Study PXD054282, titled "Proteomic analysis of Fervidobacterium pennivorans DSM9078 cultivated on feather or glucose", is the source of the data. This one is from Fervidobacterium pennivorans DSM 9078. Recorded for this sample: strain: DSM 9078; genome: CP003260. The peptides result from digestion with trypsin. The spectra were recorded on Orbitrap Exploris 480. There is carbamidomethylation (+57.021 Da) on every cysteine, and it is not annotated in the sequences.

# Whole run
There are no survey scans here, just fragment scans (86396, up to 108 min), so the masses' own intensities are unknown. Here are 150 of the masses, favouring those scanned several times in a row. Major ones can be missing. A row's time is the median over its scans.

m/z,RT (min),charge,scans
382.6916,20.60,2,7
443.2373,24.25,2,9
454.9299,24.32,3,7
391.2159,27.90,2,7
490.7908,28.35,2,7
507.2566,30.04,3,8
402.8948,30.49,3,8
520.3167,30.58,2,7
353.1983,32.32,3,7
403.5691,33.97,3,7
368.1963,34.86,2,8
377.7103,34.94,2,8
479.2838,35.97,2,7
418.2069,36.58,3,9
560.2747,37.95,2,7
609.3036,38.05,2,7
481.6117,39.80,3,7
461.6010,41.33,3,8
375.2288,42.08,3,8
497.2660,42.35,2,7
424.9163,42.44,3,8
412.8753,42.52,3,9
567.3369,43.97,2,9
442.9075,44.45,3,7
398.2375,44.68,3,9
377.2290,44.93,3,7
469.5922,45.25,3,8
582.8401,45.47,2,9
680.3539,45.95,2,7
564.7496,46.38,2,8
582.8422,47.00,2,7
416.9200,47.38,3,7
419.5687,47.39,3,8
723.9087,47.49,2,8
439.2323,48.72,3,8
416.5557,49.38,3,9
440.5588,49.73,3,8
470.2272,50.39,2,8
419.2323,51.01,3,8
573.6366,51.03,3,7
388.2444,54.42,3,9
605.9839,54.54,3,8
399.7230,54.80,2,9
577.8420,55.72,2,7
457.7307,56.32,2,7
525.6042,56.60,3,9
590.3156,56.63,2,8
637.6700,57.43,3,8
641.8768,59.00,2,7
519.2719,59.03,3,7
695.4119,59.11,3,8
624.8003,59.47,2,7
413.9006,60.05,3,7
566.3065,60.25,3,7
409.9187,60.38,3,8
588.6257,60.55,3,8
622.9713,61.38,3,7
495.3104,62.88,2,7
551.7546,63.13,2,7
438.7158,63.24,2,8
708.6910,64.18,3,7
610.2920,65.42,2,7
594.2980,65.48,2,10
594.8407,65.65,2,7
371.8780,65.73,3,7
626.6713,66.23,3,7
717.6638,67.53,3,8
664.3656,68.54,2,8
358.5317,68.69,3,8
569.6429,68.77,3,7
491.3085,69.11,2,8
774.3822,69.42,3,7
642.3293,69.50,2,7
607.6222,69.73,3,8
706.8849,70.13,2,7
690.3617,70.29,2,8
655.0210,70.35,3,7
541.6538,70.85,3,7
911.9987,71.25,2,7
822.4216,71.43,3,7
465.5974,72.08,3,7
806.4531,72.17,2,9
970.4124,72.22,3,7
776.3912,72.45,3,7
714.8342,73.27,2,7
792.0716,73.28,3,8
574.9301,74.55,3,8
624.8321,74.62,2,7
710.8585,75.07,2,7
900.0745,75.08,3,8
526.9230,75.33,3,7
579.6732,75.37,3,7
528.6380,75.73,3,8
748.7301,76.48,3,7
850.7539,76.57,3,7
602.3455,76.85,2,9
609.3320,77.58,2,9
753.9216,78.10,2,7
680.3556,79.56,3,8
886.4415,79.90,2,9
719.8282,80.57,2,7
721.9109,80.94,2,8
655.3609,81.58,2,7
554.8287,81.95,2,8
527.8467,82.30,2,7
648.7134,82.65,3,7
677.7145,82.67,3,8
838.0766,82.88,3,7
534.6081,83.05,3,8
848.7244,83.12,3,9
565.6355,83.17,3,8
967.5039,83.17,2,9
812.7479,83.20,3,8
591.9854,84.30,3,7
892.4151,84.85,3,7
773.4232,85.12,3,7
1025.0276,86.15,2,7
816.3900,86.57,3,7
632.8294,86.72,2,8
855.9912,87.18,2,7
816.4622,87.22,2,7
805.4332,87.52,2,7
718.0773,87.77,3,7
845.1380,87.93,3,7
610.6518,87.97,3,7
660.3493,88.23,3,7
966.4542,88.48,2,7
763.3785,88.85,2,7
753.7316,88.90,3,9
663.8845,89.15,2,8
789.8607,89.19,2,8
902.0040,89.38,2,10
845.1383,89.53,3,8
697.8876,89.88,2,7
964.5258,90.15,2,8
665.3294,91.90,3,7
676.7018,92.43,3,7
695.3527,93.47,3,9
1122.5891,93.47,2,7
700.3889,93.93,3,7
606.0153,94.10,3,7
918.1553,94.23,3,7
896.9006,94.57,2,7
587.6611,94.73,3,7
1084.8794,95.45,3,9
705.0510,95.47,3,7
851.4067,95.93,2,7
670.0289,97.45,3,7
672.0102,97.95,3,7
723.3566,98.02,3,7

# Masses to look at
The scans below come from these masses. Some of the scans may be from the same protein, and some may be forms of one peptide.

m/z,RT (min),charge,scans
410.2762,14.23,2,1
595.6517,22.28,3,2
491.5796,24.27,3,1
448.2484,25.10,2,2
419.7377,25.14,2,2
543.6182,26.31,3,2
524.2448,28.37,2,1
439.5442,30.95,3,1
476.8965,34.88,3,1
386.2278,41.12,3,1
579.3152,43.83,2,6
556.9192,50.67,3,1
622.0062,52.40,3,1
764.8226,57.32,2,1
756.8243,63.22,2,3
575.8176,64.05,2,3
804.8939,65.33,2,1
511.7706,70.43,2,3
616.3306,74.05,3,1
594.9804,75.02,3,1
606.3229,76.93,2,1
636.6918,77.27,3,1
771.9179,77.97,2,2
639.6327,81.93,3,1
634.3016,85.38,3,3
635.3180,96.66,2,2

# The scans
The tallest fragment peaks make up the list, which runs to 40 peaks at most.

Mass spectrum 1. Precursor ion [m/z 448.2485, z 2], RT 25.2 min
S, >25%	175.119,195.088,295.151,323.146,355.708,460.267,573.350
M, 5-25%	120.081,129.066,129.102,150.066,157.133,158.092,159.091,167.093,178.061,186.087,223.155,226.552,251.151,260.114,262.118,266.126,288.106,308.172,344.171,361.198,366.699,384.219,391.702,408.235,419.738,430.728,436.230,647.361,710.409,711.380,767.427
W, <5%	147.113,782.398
What it could be:
- GAGHIVWR - confident, 99%
Source protein: D-ornithine 4,5-aminomutase S subunit (Ferpe_1993, H9UEU8)
Ions assigned:
175.119  y1
361.198  y2
460.267  y3
573.350  y4
710.409  y5
355.708  y5++
767.427  y6
384.219  y6++
419.738  y7++
129.066  b2
186.087  b3
323.146  b4
436.230  b5
344.171  y2-NH3
158.092  a3
295.151  a4
408.235  a5
167.093  int GH-CO
195.088  int GH
223.155  int HI-CO
251.151  int HI
266.126  int AGH
308.172  int GHI
159.091  W immonium

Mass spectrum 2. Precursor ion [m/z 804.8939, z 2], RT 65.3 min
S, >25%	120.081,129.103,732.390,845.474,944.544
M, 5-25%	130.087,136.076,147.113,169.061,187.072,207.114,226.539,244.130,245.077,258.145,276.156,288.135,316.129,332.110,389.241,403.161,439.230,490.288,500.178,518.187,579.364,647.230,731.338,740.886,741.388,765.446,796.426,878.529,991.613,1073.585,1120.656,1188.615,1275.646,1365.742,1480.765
What it could be:
- EGFSDEVINQTIEK - confident, 99%
Source protein: Regulatory protein RecX (Ferpe_1648, H9UDW3)
Ions assigned:
147.113  y1
276.156  y2
389.241  y3
490.288  y4
732.390  y6
845.474  y7
944.544  y8
1073.585  y9
1188.615  y10
1275.646  y11
187.072  b2
129.103  y1-H2O
130.087  y1-NH3
258.145  y2-H2O
169.061  b2-H2O
316.129  b3-H2O
403.161  b4-H2O
518.187  b5-H2O
647.230  b6-H2O
245.077  int DE
332.110  int SDE
120.081  F immonium

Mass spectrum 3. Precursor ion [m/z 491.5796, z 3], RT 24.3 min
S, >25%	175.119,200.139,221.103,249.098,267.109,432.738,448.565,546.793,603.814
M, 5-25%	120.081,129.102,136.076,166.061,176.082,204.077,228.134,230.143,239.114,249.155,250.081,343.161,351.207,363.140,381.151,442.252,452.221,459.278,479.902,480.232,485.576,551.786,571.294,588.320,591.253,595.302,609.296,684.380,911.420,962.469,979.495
What it could be:
- EHNIDYIEAGRR - confident, 99%
Source protein: D-ornithine 4,5-aminomutase S subunit (Ferpe_1993, H9UEU8)
Ions assigned:
175.119  y1
459.278  y4
230.143  y4++
588.320  y5
351.207  y6++
432.738  y7++
979.495  y8
546.793  y9++
603.814  y10++
448.565  y11+++
267.109  b2
381.151  b3
442.252  y4-NH3
571.294  y5-NH3
684.380  y6-NH3
962.469  y8-NH3
595.302  y10-NH3++
249.098  b2-H2O
363.140  b3-H2O
591.253  b5-H2O
239.114  a2
485.576  precursor-H2O+++
200.139  int NI-CO
228.134  int NI
343.161  int NID
136.076  Y immonium

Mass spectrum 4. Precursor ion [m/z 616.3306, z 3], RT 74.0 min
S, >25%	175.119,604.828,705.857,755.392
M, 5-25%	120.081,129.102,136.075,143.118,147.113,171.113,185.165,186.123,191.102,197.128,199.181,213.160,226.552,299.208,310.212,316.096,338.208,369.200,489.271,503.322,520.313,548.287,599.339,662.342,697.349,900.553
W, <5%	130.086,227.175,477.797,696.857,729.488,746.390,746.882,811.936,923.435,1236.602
What it could be:
- (-17.03)-QIIVSDIAQLREEGHR - confident, 99%
Source protein: Small molecule binding protein (Contains 3H domain) (Ferpe_0914, H9UBY2)
Ions assigned:
175.119  y1
369.200  y3
548.287  y9++
604.828  y10++
662.342  y11++
705.857  y12++
755.392  y13++
811.936  y14++
338.208  b3
696.857  y12-H2O++
697.349  y12-NH3++
746.390  y13-H2O++
746.882  y13-NH3++
197.128  a2
310.212  a3
185.165  int IV-CO
199.181  int II-CO
213.160  int IV
227.175  int II

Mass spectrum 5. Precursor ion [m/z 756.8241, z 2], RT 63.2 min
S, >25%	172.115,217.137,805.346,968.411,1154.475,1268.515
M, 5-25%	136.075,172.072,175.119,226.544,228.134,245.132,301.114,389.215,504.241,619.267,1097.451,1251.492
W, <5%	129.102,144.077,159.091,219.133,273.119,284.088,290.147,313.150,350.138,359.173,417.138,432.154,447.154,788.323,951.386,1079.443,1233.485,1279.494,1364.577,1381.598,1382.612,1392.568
What it could be:
- MINGEYWDDVDR - confident, 99%
Source protein: D-ornithine 4,5-aminomutase S subunit (Ferpe_1993, H9UEU8)
Ions assigned:
175.119  y1
290.147  y2
389.215  y3
504.241  y4
619.267  y5
805.346  y6
968.411  y7
1097.451  y8
1154.475  y9
1268.515  y10
1381.598  y11
245.132  b2
359.173  b3
273.119  y2-NH3
788.323  y6-NH3
951.386  y7-NH3
1079.443  y8-H2O
1251.492  y10-NH3
1364.577  y11-NH3
217.137  a2
144.077  int NG-CO
172.072  int NG
228.134  int IN
301.114  int NGE
417.138  int WDD
136.075  Y immonium
159.091  W immonium
1382.612  y11 13C

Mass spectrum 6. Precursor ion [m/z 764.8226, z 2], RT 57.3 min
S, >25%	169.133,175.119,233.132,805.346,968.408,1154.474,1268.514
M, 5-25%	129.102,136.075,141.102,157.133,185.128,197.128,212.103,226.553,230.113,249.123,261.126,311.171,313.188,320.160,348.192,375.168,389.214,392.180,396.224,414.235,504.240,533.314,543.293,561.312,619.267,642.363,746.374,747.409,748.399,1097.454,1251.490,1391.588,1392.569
Against scan 5, the neutral mass is about 16.00 Da heavier. Recurring here: scan 5's y3, y4, y5, y6, y7, y8, y9 and y10. Moved by the same mass: scan 5's b2 to 261.126, b3 to 375.168.
What it could be:
- M(+15.99)INGEYWDDVDR - confident, 99%
Source protein: D-ornithine 4,5-aminomutase S subunit (Ferpe_1993, H9UEU8)
Ions assigned:
175.119  y1
389.214  y3
504.240  y4
619.267  y5
805.346  y6
968.408  y7
1097.454  y8
1154.474  y9
1268.514  y10
261.126  b2
375.168  b3
1251.490  y10-NH3
197.128  b2-CH4SO
311.171  b3-CH4SO
233.132  a2
136.075  Y immonium

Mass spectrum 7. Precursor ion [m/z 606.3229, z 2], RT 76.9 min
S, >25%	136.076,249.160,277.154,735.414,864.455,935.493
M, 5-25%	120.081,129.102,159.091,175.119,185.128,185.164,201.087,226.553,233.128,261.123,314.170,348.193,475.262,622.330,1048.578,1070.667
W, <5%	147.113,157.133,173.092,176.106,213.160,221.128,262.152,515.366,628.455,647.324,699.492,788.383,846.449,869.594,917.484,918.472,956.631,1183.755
What it could be:
- YLAELFNVSR - confident, 99%
Source protein: Small molecule binding protein (Contains 3H domain) (Ferpe_0914, H9UBY2)
Ions assigned:
175.119  y1
262.152  y2
475.262  y4
622.330  y5
735.414  y6
864.455  y7
935.493  y8
1048.578  y9
277.154  b2
348.193  b3
846.449  y7-H2O
917.484  y8-H2O
918.472  y8-NH3
249.160  a2
157.133  int LA-CO
173.092  int AE-CO
185.128  int LA
201.087  int AE
314.170  int LAE
120.081  F immonium
136.076  Y immonium

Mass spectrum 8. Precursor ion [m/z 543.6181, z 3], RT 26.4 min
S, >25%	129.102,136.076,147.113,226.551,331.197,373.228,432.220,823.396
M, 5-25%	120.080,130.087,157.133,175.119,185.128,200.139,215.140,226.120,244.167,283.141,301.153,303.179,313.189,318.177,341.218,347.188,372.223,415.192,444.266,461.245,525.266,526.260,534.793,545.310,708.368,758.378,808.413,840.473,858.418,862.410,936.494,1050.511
What it could be:
- IAKEHNIDYIEAGR - confident, 99%
Source protein: D-ornithine 4,5-aminomutase S subunit (Ferpe_1993, H9UEU8)
Ions assigned:
175.119  y1
303.179  y3
432.220  y4
545.310  y5
708.368  y6
823.396  y7
1050.511  y9
758.378  y13++
185.128  b2
347.188  b6++
461.245  b8++
415.192  y4-NH3
157.133  a2
136.076  Y immonium

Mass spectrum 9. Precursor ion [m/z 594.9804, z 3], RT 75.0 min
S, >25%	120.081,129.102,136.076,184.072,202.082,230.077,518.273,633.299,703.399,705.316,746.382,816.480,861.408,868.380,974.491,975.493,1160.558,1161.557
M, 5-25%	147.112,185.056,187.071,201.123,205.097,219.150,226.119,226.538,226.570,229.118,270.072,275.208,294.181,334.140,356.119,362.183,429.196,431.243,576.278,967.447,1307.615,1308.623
What it could be:
- (-17.03)-QLHVDEYVIEDAIKK - confident, 99%
Source protein: Regulatory protein RecX (Ferpe_1648, H9UDW3)
Ions assigned:
147.112  y1
275.208  y2
703.399  y6
816.480  y7
362.183  b3
576.278  b5
705.316  b6
868.380  b7
967.447  b8
129.102  y1-H2O
429.196  int IEDA
136.076  Y immonium
Apparently also in the isolation window: NDGSVFGEIDIDSHFK, charge 3, m/z 593.94; its peaks: b2 230.077, y2 294.181, y4 518.273, y5 633.299, y6 746.382, y7 861.408, y8 974.491, y10 1160.558, y11 1307.615

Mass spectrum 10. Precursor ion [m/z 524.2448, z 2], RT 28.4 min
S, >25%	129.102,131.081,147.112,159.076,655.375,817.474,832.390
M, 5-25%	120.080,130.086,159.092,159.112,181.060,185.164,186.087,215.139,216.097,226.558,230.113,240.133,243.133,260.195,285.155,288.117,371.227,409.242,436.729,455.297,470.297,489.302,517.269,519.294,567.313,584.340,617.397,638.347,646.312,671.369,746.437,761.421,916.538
What it could be:
- SQWEVENR - leaning, 70%
- anything else - doubtful, 30%
Source protein: Regulatory protein RecX (Ferpe_1648, H9UDW3), if the peptide is right
Ions assigned:
517.269  y4
646.312  y5
832.390  y6
216.097  b2
159.092  W immonium
Apparently also in the isolation window: KELVNAVAEKTQLK, charge 3, m/z 524.31; its peaks: y1 147.112, y2 260.195, b3 371.227, b4 470.297, y4 489.302, b5 584.340, y5 617.397, b6 655.375, y6 746.437, y7 817.474

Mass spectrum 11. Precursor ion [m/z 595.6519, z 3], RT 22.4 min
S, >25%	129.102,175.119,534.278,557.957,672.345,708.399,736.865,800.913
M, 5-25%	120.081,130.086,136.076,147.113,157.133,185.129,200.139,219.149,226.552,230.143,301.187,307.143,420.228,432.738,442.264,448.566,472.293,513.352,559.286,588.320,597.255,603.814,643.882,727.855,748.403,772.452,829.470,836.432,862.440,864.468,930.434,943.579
Compared with scan 8, the neutral mass is about 156.10 Da heavier. Shared peaks include that scan's b2 and y1. Moved by the same mass, divided by the ion's charge: scan 8's y4 to 588.320 (y5 here), y6 to 864.468 (y7 here), y13++ to 836.432 (y14++ here).
What it could be:
- IAKEHNIDYIEAGRR - confident, 99%
Source protein: D-ornithine 4,5-aminomutase S subunit (Ferpe_1993, H9UEU8)
Ions assigned:
175.119  y1
230.143  y4++
588.320  y5
864.468  y7
432.738  y7++
603.814  y10++
672.345  y11++
736.865  y12++
800.913  y13++
534.278  y13+++
836.432  y14++
557.957  y14+++
185.129  b2
442.264  b4
157.133  a2
136.076  Y immonium

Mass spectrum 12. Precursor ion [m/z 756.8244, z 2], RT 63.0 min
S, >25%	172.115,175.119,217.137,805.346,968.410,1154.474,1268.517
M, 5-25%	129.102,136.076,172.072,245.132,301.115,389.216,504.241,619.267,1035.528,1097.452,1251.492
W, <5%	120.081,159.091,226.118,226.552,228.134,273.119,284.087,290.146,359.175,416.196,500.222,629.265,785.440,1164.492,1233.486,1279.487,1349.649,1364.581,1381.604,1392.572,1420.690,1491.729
Same precursor as scan 5 and at about the same time. Recurring here: scan 5's y4, y5, y6, y7, y8, y9, y10 and y11.
What it could be:
- MINGEYWDDVDR - confident, 99%
Source protein: D-ornithine 4,5-aminomutase S subunit (Ferpe_1993, H9UEU8)
Ions assigned:
175.119  y1
290.146  y2
389.216  y3
504.241  y4
619.267  y5
805.346  y6
968.410  y7
1097.452  y8
1154.474  y9
1268.517  y10
1381.604  y11
245.132  b2
359.175  b3
416.196  b4
273.119  y2-NH3
1251.492  y10-NH3
1364.581  y11-NH3
217.137  a2
172.072  int NG
228.134  int IN
301.115  int NGE
136.076  Y immonium
159.091  W immonium
Apparently also in the isolation window: DKYGVTIAAGQEPMKDEIFR, charge 3, m/z 756.71; its peaks: y8 1035.528, y11 1349.649, y12 1420.690, y13 1491.729

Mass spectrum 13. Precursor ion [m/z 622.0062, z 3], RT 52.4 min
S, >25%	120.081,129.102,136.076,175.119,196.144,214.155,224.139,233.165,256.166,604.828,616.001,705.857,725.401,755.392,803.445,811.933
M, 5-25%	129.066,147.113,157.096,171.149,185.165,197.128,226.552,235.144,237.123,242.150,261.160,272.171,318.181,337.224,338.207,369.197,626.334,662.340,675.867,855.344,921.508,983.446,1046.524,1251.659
Against scan 4, the neutral mass is about 17.03 Da heavier. The peaks in common include scan 4's y1, y3, y10++, y11++, y12++, y13++ and y14++.
What it could be:
- QIIVSDIAQLREEGHR - fairly confident, 90%
Source protein: Small molecule binding protein (Contains 3H domain) (Ferpe_0914, H9UBY2)
Ions assigned:
175.119  y1
369.197  y3
604.828  y10++
662.340  y11++
705.857  y12++
755.392  y13++
811.933  y14++
242.150  b2
224.139  b2-H2O
337.224  b3-H2O
338.207  b3-NH3
214.155  a2
616.001  precursor-H2O+++

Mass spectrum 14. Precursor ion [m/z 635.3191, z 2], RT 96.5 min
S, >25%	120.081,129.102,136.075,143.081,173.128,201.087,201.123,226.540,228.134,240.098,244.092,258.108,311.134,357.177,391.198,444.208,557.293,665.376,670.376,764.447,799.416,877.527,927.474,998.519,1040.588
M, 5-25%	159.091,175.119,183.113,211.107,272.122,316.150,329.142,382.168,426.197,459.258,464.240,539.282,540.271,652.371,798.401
What it could be: unidentified
Seems to contain ions of: LNYIVPFFVR, charge 2, m/z 634.36; its peaks: y1 175.119, b2 228.134, b3 391.198, y5 665.376, y6 764.447, y7 877.527, y8 1040.588

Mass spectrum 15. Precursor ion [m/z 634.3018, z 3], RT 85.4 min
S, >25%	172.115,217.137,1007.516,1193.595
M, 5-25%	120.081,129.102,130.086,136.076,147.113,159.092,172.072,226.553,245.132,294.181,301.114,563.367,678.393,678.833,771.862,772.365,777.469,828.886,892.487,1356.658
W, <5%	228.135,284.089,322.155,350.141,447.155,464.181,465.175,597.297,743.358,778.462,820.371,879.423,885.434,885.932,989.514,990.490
Compared with scan 12, the neutral mass is about 388.25 Da heavier. Shared peaks include scan 12's b2. Moved by the same mass: scan 12's y1 to 563.367 (y4 here), y2 to 678.393 (y5 here), y3 to 777.469 (y6 here), y4 to 892.487 (y7 here), y5 to 1007.516 (y8 here).
What it could be:
- MINGEYWDDVDRIFK - confident, 99%
Source protein: D-ornithine 4,5-aminomutase S subunit (Ferpe_1993, H9UEU8)
Ions assigned:
147.113  y1
294.181  y2
563.367  y4
678.393  y5
777.469  y6
892.487  y7
1007.516  y8
1193.595  y9
597.297  y9++
1356.658  y10
678.833  y10++
743.358  y11++
771.862  y12++
828.886  y13++
885.434  y14++
245.132  b2
129.102  y1-H2O
130.086  y1-NH3
989.514  y8-H2O
990.490  y8-NH3
820.371  y13-NH3++
217.137  a2
172.072  int NG
228.135  int IN
301.114  int NGE
464.181  int NGEY
465.175  int YWD
120.081  F immonium
136.076  Y immonium
159.092  W immonium
772.365  y12++ 13C
885.932  y14++ 13C

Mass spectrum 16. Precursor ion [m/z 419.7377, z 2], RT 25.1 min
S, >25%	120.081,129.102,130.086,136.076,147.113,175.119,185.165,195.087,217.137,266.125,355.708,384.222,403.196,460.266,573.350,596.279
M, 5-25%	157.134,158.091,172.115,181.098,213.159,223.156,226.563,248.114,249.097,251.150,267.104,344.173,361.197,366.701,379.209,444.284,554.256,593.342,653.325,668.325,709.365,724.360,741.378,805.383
Against scan 1, this peptide measures about 57.02 Da lighter. Shared peaks include that scan's y1, y2, y3, y4, y5++ and y6++. Moved by the same mass: that scan's b4 to 266.125 (b3 here), b5 to 379.209 (b4 here).
What it could be:
- AGHIVWR - confident, 99%
Source protein: D-ornithine 4,5-aminomutase S subunit (Ferpe_1993, H9UEU8)
Ions assigned:
175.119  y1
361.197  y2
460.266  y3
573.350  y4
355.708  y5++
384.222  y6++
266.125  b3
379.209  b4
158.091  y1-NH3
344.173  y2-NH3
248.114  b3-H2O

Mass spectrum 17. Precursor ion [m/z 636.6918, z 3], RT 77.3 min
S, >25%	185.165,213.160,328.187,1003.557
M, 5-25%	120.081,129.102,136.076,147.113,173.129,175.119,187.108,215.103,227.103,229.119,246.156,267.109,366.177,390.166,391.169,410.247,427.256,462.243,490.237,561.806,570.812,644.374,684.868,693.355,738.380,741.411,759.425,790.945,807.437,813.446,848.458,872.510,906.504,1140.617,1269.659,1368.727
What it could be:
- VLDVIVEHPVYGEIIGR - confident, 99%
Source protein: Small molecule binding protein (Contains 3H domain) (Ferpe_0914, H9UBY2)
Ions assigned:
175.119  y1
644.374  y6
807.437  y7
906.504  y8
1003.557  y9
1140.617  y10
570.812  y10++
1269.659  y11
1368.727  y12
684.868  y12++
741.411  y13++
790.945  y14++
848.458  y15++
213.160  b2
328.187  b3
427.256  b4
561.806  y10-H2O++
185.165  a2
187.108  int DV-CO
215.103  int DV
229.119  int LD
267.109  int EH
366.177  int VEH
136.076  Y immonium

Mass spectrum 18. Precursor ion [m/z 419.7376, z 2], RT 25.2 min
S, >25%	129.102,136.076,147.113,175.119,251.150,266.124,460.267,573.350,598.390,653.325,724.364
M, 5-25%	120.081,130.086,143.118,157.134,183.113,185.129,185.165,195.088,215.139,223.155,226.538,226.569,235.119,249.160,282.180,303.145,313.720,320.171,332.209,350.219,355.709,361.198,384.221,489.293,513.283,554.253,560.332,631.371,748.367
Same precursor as scan 16 and at about the same time. Shared peaks include that scan's b3, y1, y2, y3, y4, y5++ and y6++.
What it could be:
- AGHIVWR - confident, 99%
Source protein: D-ornithine 4,5-aminomutase S subunit (Ferpe_1993, H9UEU8)
Ions assigned:
175.119  y1
361.198  y2
460.267  y3
573.350  y4
355.709  y5++
384.221  y6++
266.124  b3

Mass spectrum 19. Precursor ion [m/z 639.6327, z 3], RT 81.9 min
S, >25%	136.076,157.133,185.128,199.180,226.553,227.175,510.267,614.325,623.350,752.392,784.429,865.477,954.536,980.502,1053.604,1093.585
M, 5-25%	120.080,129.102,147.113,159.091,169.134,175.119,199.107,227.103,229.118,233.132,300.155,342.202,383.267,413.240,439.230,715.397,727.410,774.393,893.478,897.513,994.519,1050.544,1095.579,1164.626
What it could be:
- M(+15.99)INGEYWDDVDRIFK - tentative, 60%
- anything else - tentative, 40%
Source protein: D-ornithine 4,5-aminomutase S subunit (Ferpe_1993, H9UEU8), if the peptide is right
Ions assigned:
147.113  y1
129.102  y1-H2O
233.132  a2
120.080  F immonium
136.076  Y immonium
159.091  W immonium
Apparently also in the isolation window: LALDLEIATYR, charge 2, m/z 639.36; its peaks: y1 175.119, b2 185.128, b4 413.240, y3 439.230, y4 510.267, y5 623.350, y6 752.392, y7 865.477, y8 980.502, y9 1093.585, y10 1164.626

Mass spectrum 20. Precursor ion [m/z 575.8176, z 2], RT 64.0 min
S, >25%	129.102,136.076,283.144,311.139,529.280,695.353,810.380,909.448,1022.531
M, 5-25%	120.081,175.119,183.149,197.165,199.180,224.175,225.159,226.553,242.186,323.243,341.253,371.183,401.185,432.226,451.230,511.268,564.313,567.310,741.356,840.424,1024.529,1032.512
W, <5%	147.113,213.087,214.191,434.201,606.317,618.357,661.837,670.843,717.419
What it could be:
- KLVDMIFER - confident, 99%
Source protein: D-ornithine 4,5-aminomutase S subunit (Ferpe_1993, H9UEU8)
Ions assigned:
175.119  y1
451.230  y3
564.313  y4
695.353  y5
810.380  y6
909.448  y7
1022.531  y8
242.186  b2
341.253  b3
434.201  y3-NH3
224.175  b2-H2O
225.159  b2-NH3
323.243  b3-H2O
214.191  a2
120.081  F immonium
Apparently also in the isolation window: FYVPDPPGMK, charge 2, m/z 575.78; its peaks: y1 147.113, b2 311.139, y4 432.226, y5 529.280, y7 741.356, y8 840.424

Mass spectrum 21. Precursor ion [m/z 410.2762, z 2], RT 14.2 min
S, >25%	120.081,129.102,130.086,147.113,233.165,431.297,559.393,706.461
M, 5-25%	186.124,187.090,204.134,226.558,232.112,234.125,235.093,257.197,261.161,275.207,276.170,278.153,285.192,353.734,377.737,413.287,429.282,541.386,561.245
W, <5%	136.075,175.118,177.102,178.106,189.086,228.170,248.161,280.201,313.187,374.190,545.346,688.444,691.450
What it could be:
- IFKGVKK - fairly confident, 85%
- anything else - doubtful, 15%
Source protein: D-ornithine 4,5-aminomutase S subunit (Ferpe_1993, H9UEU8)
Ions assigned:
147.113  y1
275.207  y2
431.297  y4
559.393  y5
280.201  y5++
706.461  y6
353.734  y6++
261.161  b2
545.346  b5
129.102  y1-H2O
130.086  y1-NH3
257.197  y2-H2O
413.287  y4-H2O
233.165  a2
186.124  int KG
228.170  int VK
276.170  int FK
285.192  int KGV
120.081  F immonium

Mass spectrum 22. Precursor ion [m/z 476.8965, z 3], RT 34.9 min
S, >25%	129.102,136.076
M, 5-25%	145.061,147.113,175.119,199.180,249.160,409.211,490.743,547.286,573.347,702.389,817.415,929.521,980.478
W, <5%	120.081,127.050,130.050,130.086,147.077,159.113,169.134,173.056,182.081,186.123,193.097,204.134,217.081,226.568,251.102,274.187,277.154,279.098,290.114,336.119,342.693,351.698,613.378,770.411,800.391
What it could be:
- DGYLYDEGNKVR - confident, 99%
Source protein: Small molecule binding protein (Contains 3H domain) (Ferpe_0914, H9UBY2)
Ions assigned:
175.119  y1
274.187  y2
573.347  y5
702.389  y6
351.698  y6++
817.415  y7
409.211  y7++
980.478  y8
490.743  y8++
547.286  y9++
173.056  b2
336.119  b3
342.693  y6-H2O++
800.391  y7-NH3
145.061  a2
249.160  int YL-CO
251.102  int YD-CO
277.154  int YL
279.098  int YD
136.076  Y immonium

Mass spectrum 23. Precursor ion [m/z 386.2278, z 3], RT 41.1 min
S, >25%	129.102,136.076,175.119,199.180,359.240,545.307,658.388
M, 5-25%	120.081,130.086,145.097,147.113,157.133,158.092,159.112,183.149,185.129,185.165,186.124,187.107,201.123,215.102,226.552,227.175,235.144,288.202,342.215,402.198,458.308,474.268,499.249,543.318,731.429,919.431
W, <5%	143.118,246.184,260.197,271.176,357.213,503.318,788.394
What it could be:
- AKSDPLSVALR - confident, 99%
Source protein: Regulatory protein RecX (Ferpe_1648, H9UDW3)
Ions assigned:
175.119  y1
288.202  y2
359.240  y3
458.308  y4
543.318  y10++
402.198  b4
499.249  b5
158.092  y1-NH3
271.176  y2-NH3
342.215  y3-NH3

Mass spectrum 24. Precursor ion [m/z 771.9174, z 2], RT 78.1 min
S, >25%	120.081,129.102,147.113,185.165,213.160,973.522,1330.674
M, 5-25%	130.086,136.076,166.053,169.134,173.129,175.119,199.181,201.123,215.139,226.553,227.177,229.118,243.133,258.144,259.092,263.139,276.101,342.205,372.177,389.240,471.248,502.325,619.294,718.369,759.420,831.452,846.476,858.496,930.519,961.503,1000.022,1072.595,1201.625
What it could be:
- VLEEVDVQEIIEK - confident, 99%
Source protein: Regulatory protein RecX (Ferpe_1648, H9UDW3)
Ions assigned:
147.113  y1
389.240  y3
502.325  y4
759.420  y6
858.496  y7
973.522  y8
1072.595  y9
1201.625  y10
1330.674  y11
213.160  b2
342.205  b3
471.248  b4
129.102  y1-H2O
130.086  y1-NH3
258.144  y2-H2O
185.165  a2
199.181  int II-CO
201.123  int EV-CO
215.139  int LE-CO
227.177  int II
229.118  int EV
243.133  int LE
259.092  int EE
372.177  int LEE

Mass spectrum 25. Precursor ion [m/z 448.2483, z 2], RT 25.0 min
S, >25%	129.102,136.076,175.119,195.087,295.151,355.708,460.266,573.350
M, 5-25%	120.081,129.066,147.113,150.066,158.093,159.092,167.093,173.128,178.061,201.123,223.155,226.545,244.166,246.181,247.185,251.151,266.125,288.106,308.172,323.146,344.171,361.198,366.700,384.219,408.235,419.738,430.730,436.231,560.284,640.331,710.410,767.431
Same precursor as scan 1 and at about the same time. Recurring here: that scan's y2, y3, y4, y5, y5++, y6, y6++ and y7++.
What it could be:
- GAGHIVWR - confident, 99%
Source protein: D-ornithine 4,5-aminomutase S subunit (Ferpe_1993, H9UEU8)
Ions assigned:
175.119  y1
361.198  y2
460.266  y3
573.350  y4
710.410  y5
355.708  y5++
767.431  y6
384.219  y6++
419.738  y7++
129.066  b2
323.146  b4
436.231  b5
344.171  y2-NH3
158.093  a3
295.151  a4
408.235  a5
167.093  int GH-CO
195.087  int GH
223.155  int HI-CO
251.151  int HI
266.125  int AGH
308.172  int GHI
159.092  W immonium

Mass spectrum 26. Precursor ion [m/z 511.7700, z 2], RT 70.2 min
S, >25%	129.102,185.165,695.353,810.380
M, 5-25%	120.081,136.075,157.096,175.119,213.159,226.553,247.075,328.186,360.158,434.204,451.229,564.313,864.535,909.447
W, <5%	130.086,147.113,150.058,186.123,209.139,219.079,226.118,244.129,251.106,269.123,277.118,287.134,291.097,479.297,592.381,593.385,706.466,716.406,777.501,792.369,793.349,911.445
Against scan 20, this peptide measures about 128.10 Da lighter. Recurring here: that scan's y1, y3, y4, y5, y6 and y7. Shifted by that mass: that scan's b3 to 213.159 (b2 here).
What it could be:
- LVDMIFER - confident, 99%
Source protein: D-ornithine 4,5-aminomutase S subunit (Ferpe_1993, H9UEU8)
Ions assigned:
175.119  y1
451.229  y3
564.313  y4
695.353  y5
810.380  y6
909.447  y7
213.159  b2
328.186  b3
287.134  y2-NH3
434.204  y3-NH3
792.369  y6-H2O
793.349  y6-NH3
185.165  a2
219.079  int DM-CO
247.075  int DM
277.118  int FE
360.158  int DMI
120.081  F immonium

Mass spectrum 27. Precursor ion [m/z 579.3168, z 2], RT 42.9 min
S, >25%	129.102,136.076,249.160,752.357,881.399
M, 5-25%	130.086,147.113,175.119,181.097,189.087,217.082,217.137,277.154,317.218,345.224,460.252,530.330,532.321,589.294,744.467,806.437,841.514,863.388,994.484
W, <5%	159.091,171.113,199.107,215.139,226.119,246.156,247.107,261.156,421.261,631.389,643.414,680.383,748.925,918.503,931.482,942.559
What it could be: unknown
Seems to contain ions of: YIEYEDVAR, charge 2, m/z 579.28; its peaks: y1 175.119, y2 246.156, b2 277.154, y3 345.224, y4 460.252, y5 589.294, y6 752.357, y7 881.399, y8 994.484

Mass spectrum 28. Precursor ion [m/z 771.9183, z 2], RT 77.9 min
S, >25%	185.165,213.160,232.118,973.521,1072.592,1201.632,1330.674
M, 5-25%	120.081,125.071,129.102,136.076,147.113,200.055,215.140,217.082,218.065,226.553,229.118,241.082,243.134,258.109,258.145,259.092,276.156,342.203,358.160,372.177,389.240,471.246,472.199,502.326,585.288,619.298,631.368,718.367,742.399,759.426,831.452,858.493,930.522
Same precursor as scan 24 and at about the same time. Shared peaks include scan 24's y3, y4, y6, y7, y8, y9, y10 and y11.
What it could be:
- VLEEVDVQEIIEK - confident, 99%
Source protein: Regulatory protein RecX (Ferpe_1648, H9UDW3)
Ions assigned:
147.113  y1
276.156  y2
389.240  y3
502.326  y4
631.368  y5
759.426  y6
858.493  y7
973.521  y8
1072.592  y9
1201.632  y10
1330.674  y11
213.160  b2
342.203  b3
471.246  b4
129.102  y1-H2O
258.145  y2-H2O
742.399  y6-NH3
185.165  a2
215.140  int LE-CO
229.118  int EV
241.082  int EE-H2O
243.134  int LE
258.109  int QE
259.092  int EE
358.160  int EEV
372.177  int LEE

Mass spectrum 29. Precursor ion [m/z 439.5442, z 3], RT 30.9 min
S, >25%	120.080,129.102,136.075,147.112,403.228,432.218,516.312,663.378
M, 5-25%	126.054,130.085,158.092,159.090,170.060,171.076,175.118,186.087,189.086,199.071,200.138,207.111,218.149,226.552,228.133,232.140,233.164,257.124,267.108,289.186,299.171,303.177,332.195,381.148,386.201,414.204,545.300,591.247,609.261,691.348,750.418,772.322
Compared with scan 3, the neutral mass is about 156.11 Da lighter. Shared peaks include that scan's b2, b3 and y1. Shifted by that mass: scan 3's y4 to 303.177 (y3 here), y5 to 432.218 (y4 here).
What it could be:
- EHNIDYIEAGR - confident, 99%
Source protein: D-ornithine 4,5-aminomutase S subunit (Ferpe_1993, H9UEU8)
Ions assigned:
175.118  y1
232.140  y2
303.177  y3
432.218  y4
545.300  y5
267.108  b2
381.148  b3
609.261  b5
772.322  b6
158.092  y1-NH3
414.204  y4-H2O
591.247  b5-H2O
136.075  Y immonium

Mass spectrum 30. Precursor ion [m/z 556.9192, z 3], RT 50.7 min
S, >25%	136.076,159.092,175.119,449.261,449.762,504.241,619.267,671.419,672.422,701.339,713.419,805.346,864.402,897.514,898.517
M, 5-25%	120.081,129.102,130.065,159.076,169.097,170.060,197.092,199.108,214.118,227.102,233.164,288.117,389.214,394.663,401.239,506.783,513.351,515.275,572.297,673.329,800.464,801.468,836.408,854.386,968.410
Against scan 12, this peptide measures about 156.10 Da heavier. Recurring here: that scan's y1, y3, y4, y5, y6 and y7. Moved by the same mass: scan 12's b3 to 515.275 (b4 here), b4 to 572.297 (b5 here).
What it could be:
- RMINGEYWDDVDR - confident, 99%
Source protein: D-ornithine 4,5-aminomutase S subunit (Ferpe_1993, H9UEU8)
Ions assigned:
175.119  y1
389.214  y3
504.241  y4
619.267  y5
805.346  y6
968.410  y7
515.275  b4
572.297  b5
701.339  b6
864.402  b7
394.663  y6-NH3++
836.408  a7
136.076  Y immonium
159.092  W immonium

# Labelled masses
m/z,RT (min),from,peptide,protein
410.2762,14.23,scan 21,IFKGVKK,"D-ornithine 4,5-aminomutase S subunit (H9UEU8)"
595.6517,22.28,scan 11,IAKEHNIDYIEAGRR,"D-ornithine 4,5-aminomutase S subunit (H9UEU8)"
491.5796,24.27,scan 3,EHNIDYIEAGRR,"D-ornithine 4,5-aminomutase S subunit (H9UEU8)"
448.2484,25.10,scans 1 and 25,GAGHIVWR,"D-ornithine 4,5-aminomutase S subunit (H9UEU8)"
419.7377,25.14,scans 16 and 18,AGHIVWR,"D-ornithine 4,5-aminomutase S subunit (H9UEU8)"
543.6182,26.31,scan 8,IAKEHNIDYIEAGR,"D-ornithine 4,5-aminomutase S subunit (H9UEU8)"
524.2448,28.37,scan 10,SQWEVENR (uncertain),"Regulatory protein RecX (H9UDW3), if the peptide is right"
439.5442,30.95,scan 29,EHNIDYIEAGR,"D-ornithine 4,5-aminomutase S subunit (H9UEU8)"
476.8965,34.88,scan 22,DGYLYDEGNKVR,Small molecule binding protein (Contains 3H domain) (H9UBY2)
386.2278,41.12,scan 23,AKSDPLSVALR,Regulatory protein RecX (H9UDW3)
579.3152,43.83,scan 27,unlabelled,-
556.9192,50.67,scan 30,RMINGEYWDDVDR,"D-ornithine 4,5-aminomutase S subunit (H9UEU8)"
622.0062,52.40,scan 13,QIIVSDIAQLREEGHR,Small molecule binding protein (Contains 3H domain) (H9UBY2)
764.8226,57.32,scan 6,M(+15.99)INGEYWDDVDR,"D-ornithine 4,5-aminomutase S subunit (H9UEU8)"
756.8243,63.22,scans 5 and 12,MINGEYWDDVDR,"D-ornithine 4,5-aminomutase S subunit (H9UEU8)"
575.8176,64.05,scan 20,KLVDMIFER,"D-ornithine 4,5-aminomutase S subunit (H9UEU8)"
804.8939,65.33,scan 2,EGFSDEVINQTIEK,Regulatory protein RecX (H9UDW3)
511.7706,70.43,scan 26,LVDMIFER,"D-ornithine 4,5-aminomutase S subunit (H9UEU8)"
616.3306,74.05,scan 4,(-17.03)-QIIVSDIAQLREEGHR,Small molecule binding protein (Contains 3H domain) (H9UBY2)
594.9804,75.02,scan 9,(-17.03)-QLHVDEYVIEDAIKK,Regulatory protein RecX (H9UDW3)
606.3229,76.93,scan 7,YLAELFNVSR,Small molecule binding protein (Contains 3H domain) (H9UBY2)
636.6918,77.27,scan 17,VLDVIVEHPVYGEIIGR,Small molecule binding protein (Contains 3H domain) (H9UBY2)
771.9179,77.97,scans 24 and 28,VLEEVDVQEIIEK,Regulatory protein RecX (H9UDW3)
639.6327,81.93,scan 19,M(+15.99)INGEYWDDVDRIFK (uncertain),"D-ornithine 4,5-aminomutase S subunit (H9UEU8), if the peptide is right"
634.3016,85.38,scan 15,MINGEYWDDVDRIFK,"D-ornithine 4,5-aminomutase S subunit (H9UEU8)"
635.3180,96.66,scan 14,unlabelled,-

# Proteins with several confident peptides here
- Scans 1, 3, 5, 6, 8, 11, 12, 15, 16, 18, 20, 21, 25, 26, 29 and 30: 12 peptides of D-ornithine 4,5-aminomutase S subunit (Ferpe_1993, H9UEU8). These scans cover residues 67-75 and 81-122 of its 124 residues. Scan 19 may belong here too.
- Scans 2, 9, 23, 24 and 28: 4 peptides of Regulatory protein RecX (Ferpe_1648, H9UDW3). These scans cover residues 47-57, 76-89 and 126-153 of its 176 residues. Scan 10 may belong here too.
- Scans 4, 7, 13, 17 and 22: 4 peptides of Small molecule binding protein (Contains 3H domain) (Ferpe_0914, H9UBY2). These scans cover residues 22-47, 53-64 and 90-106 of its 177 residues.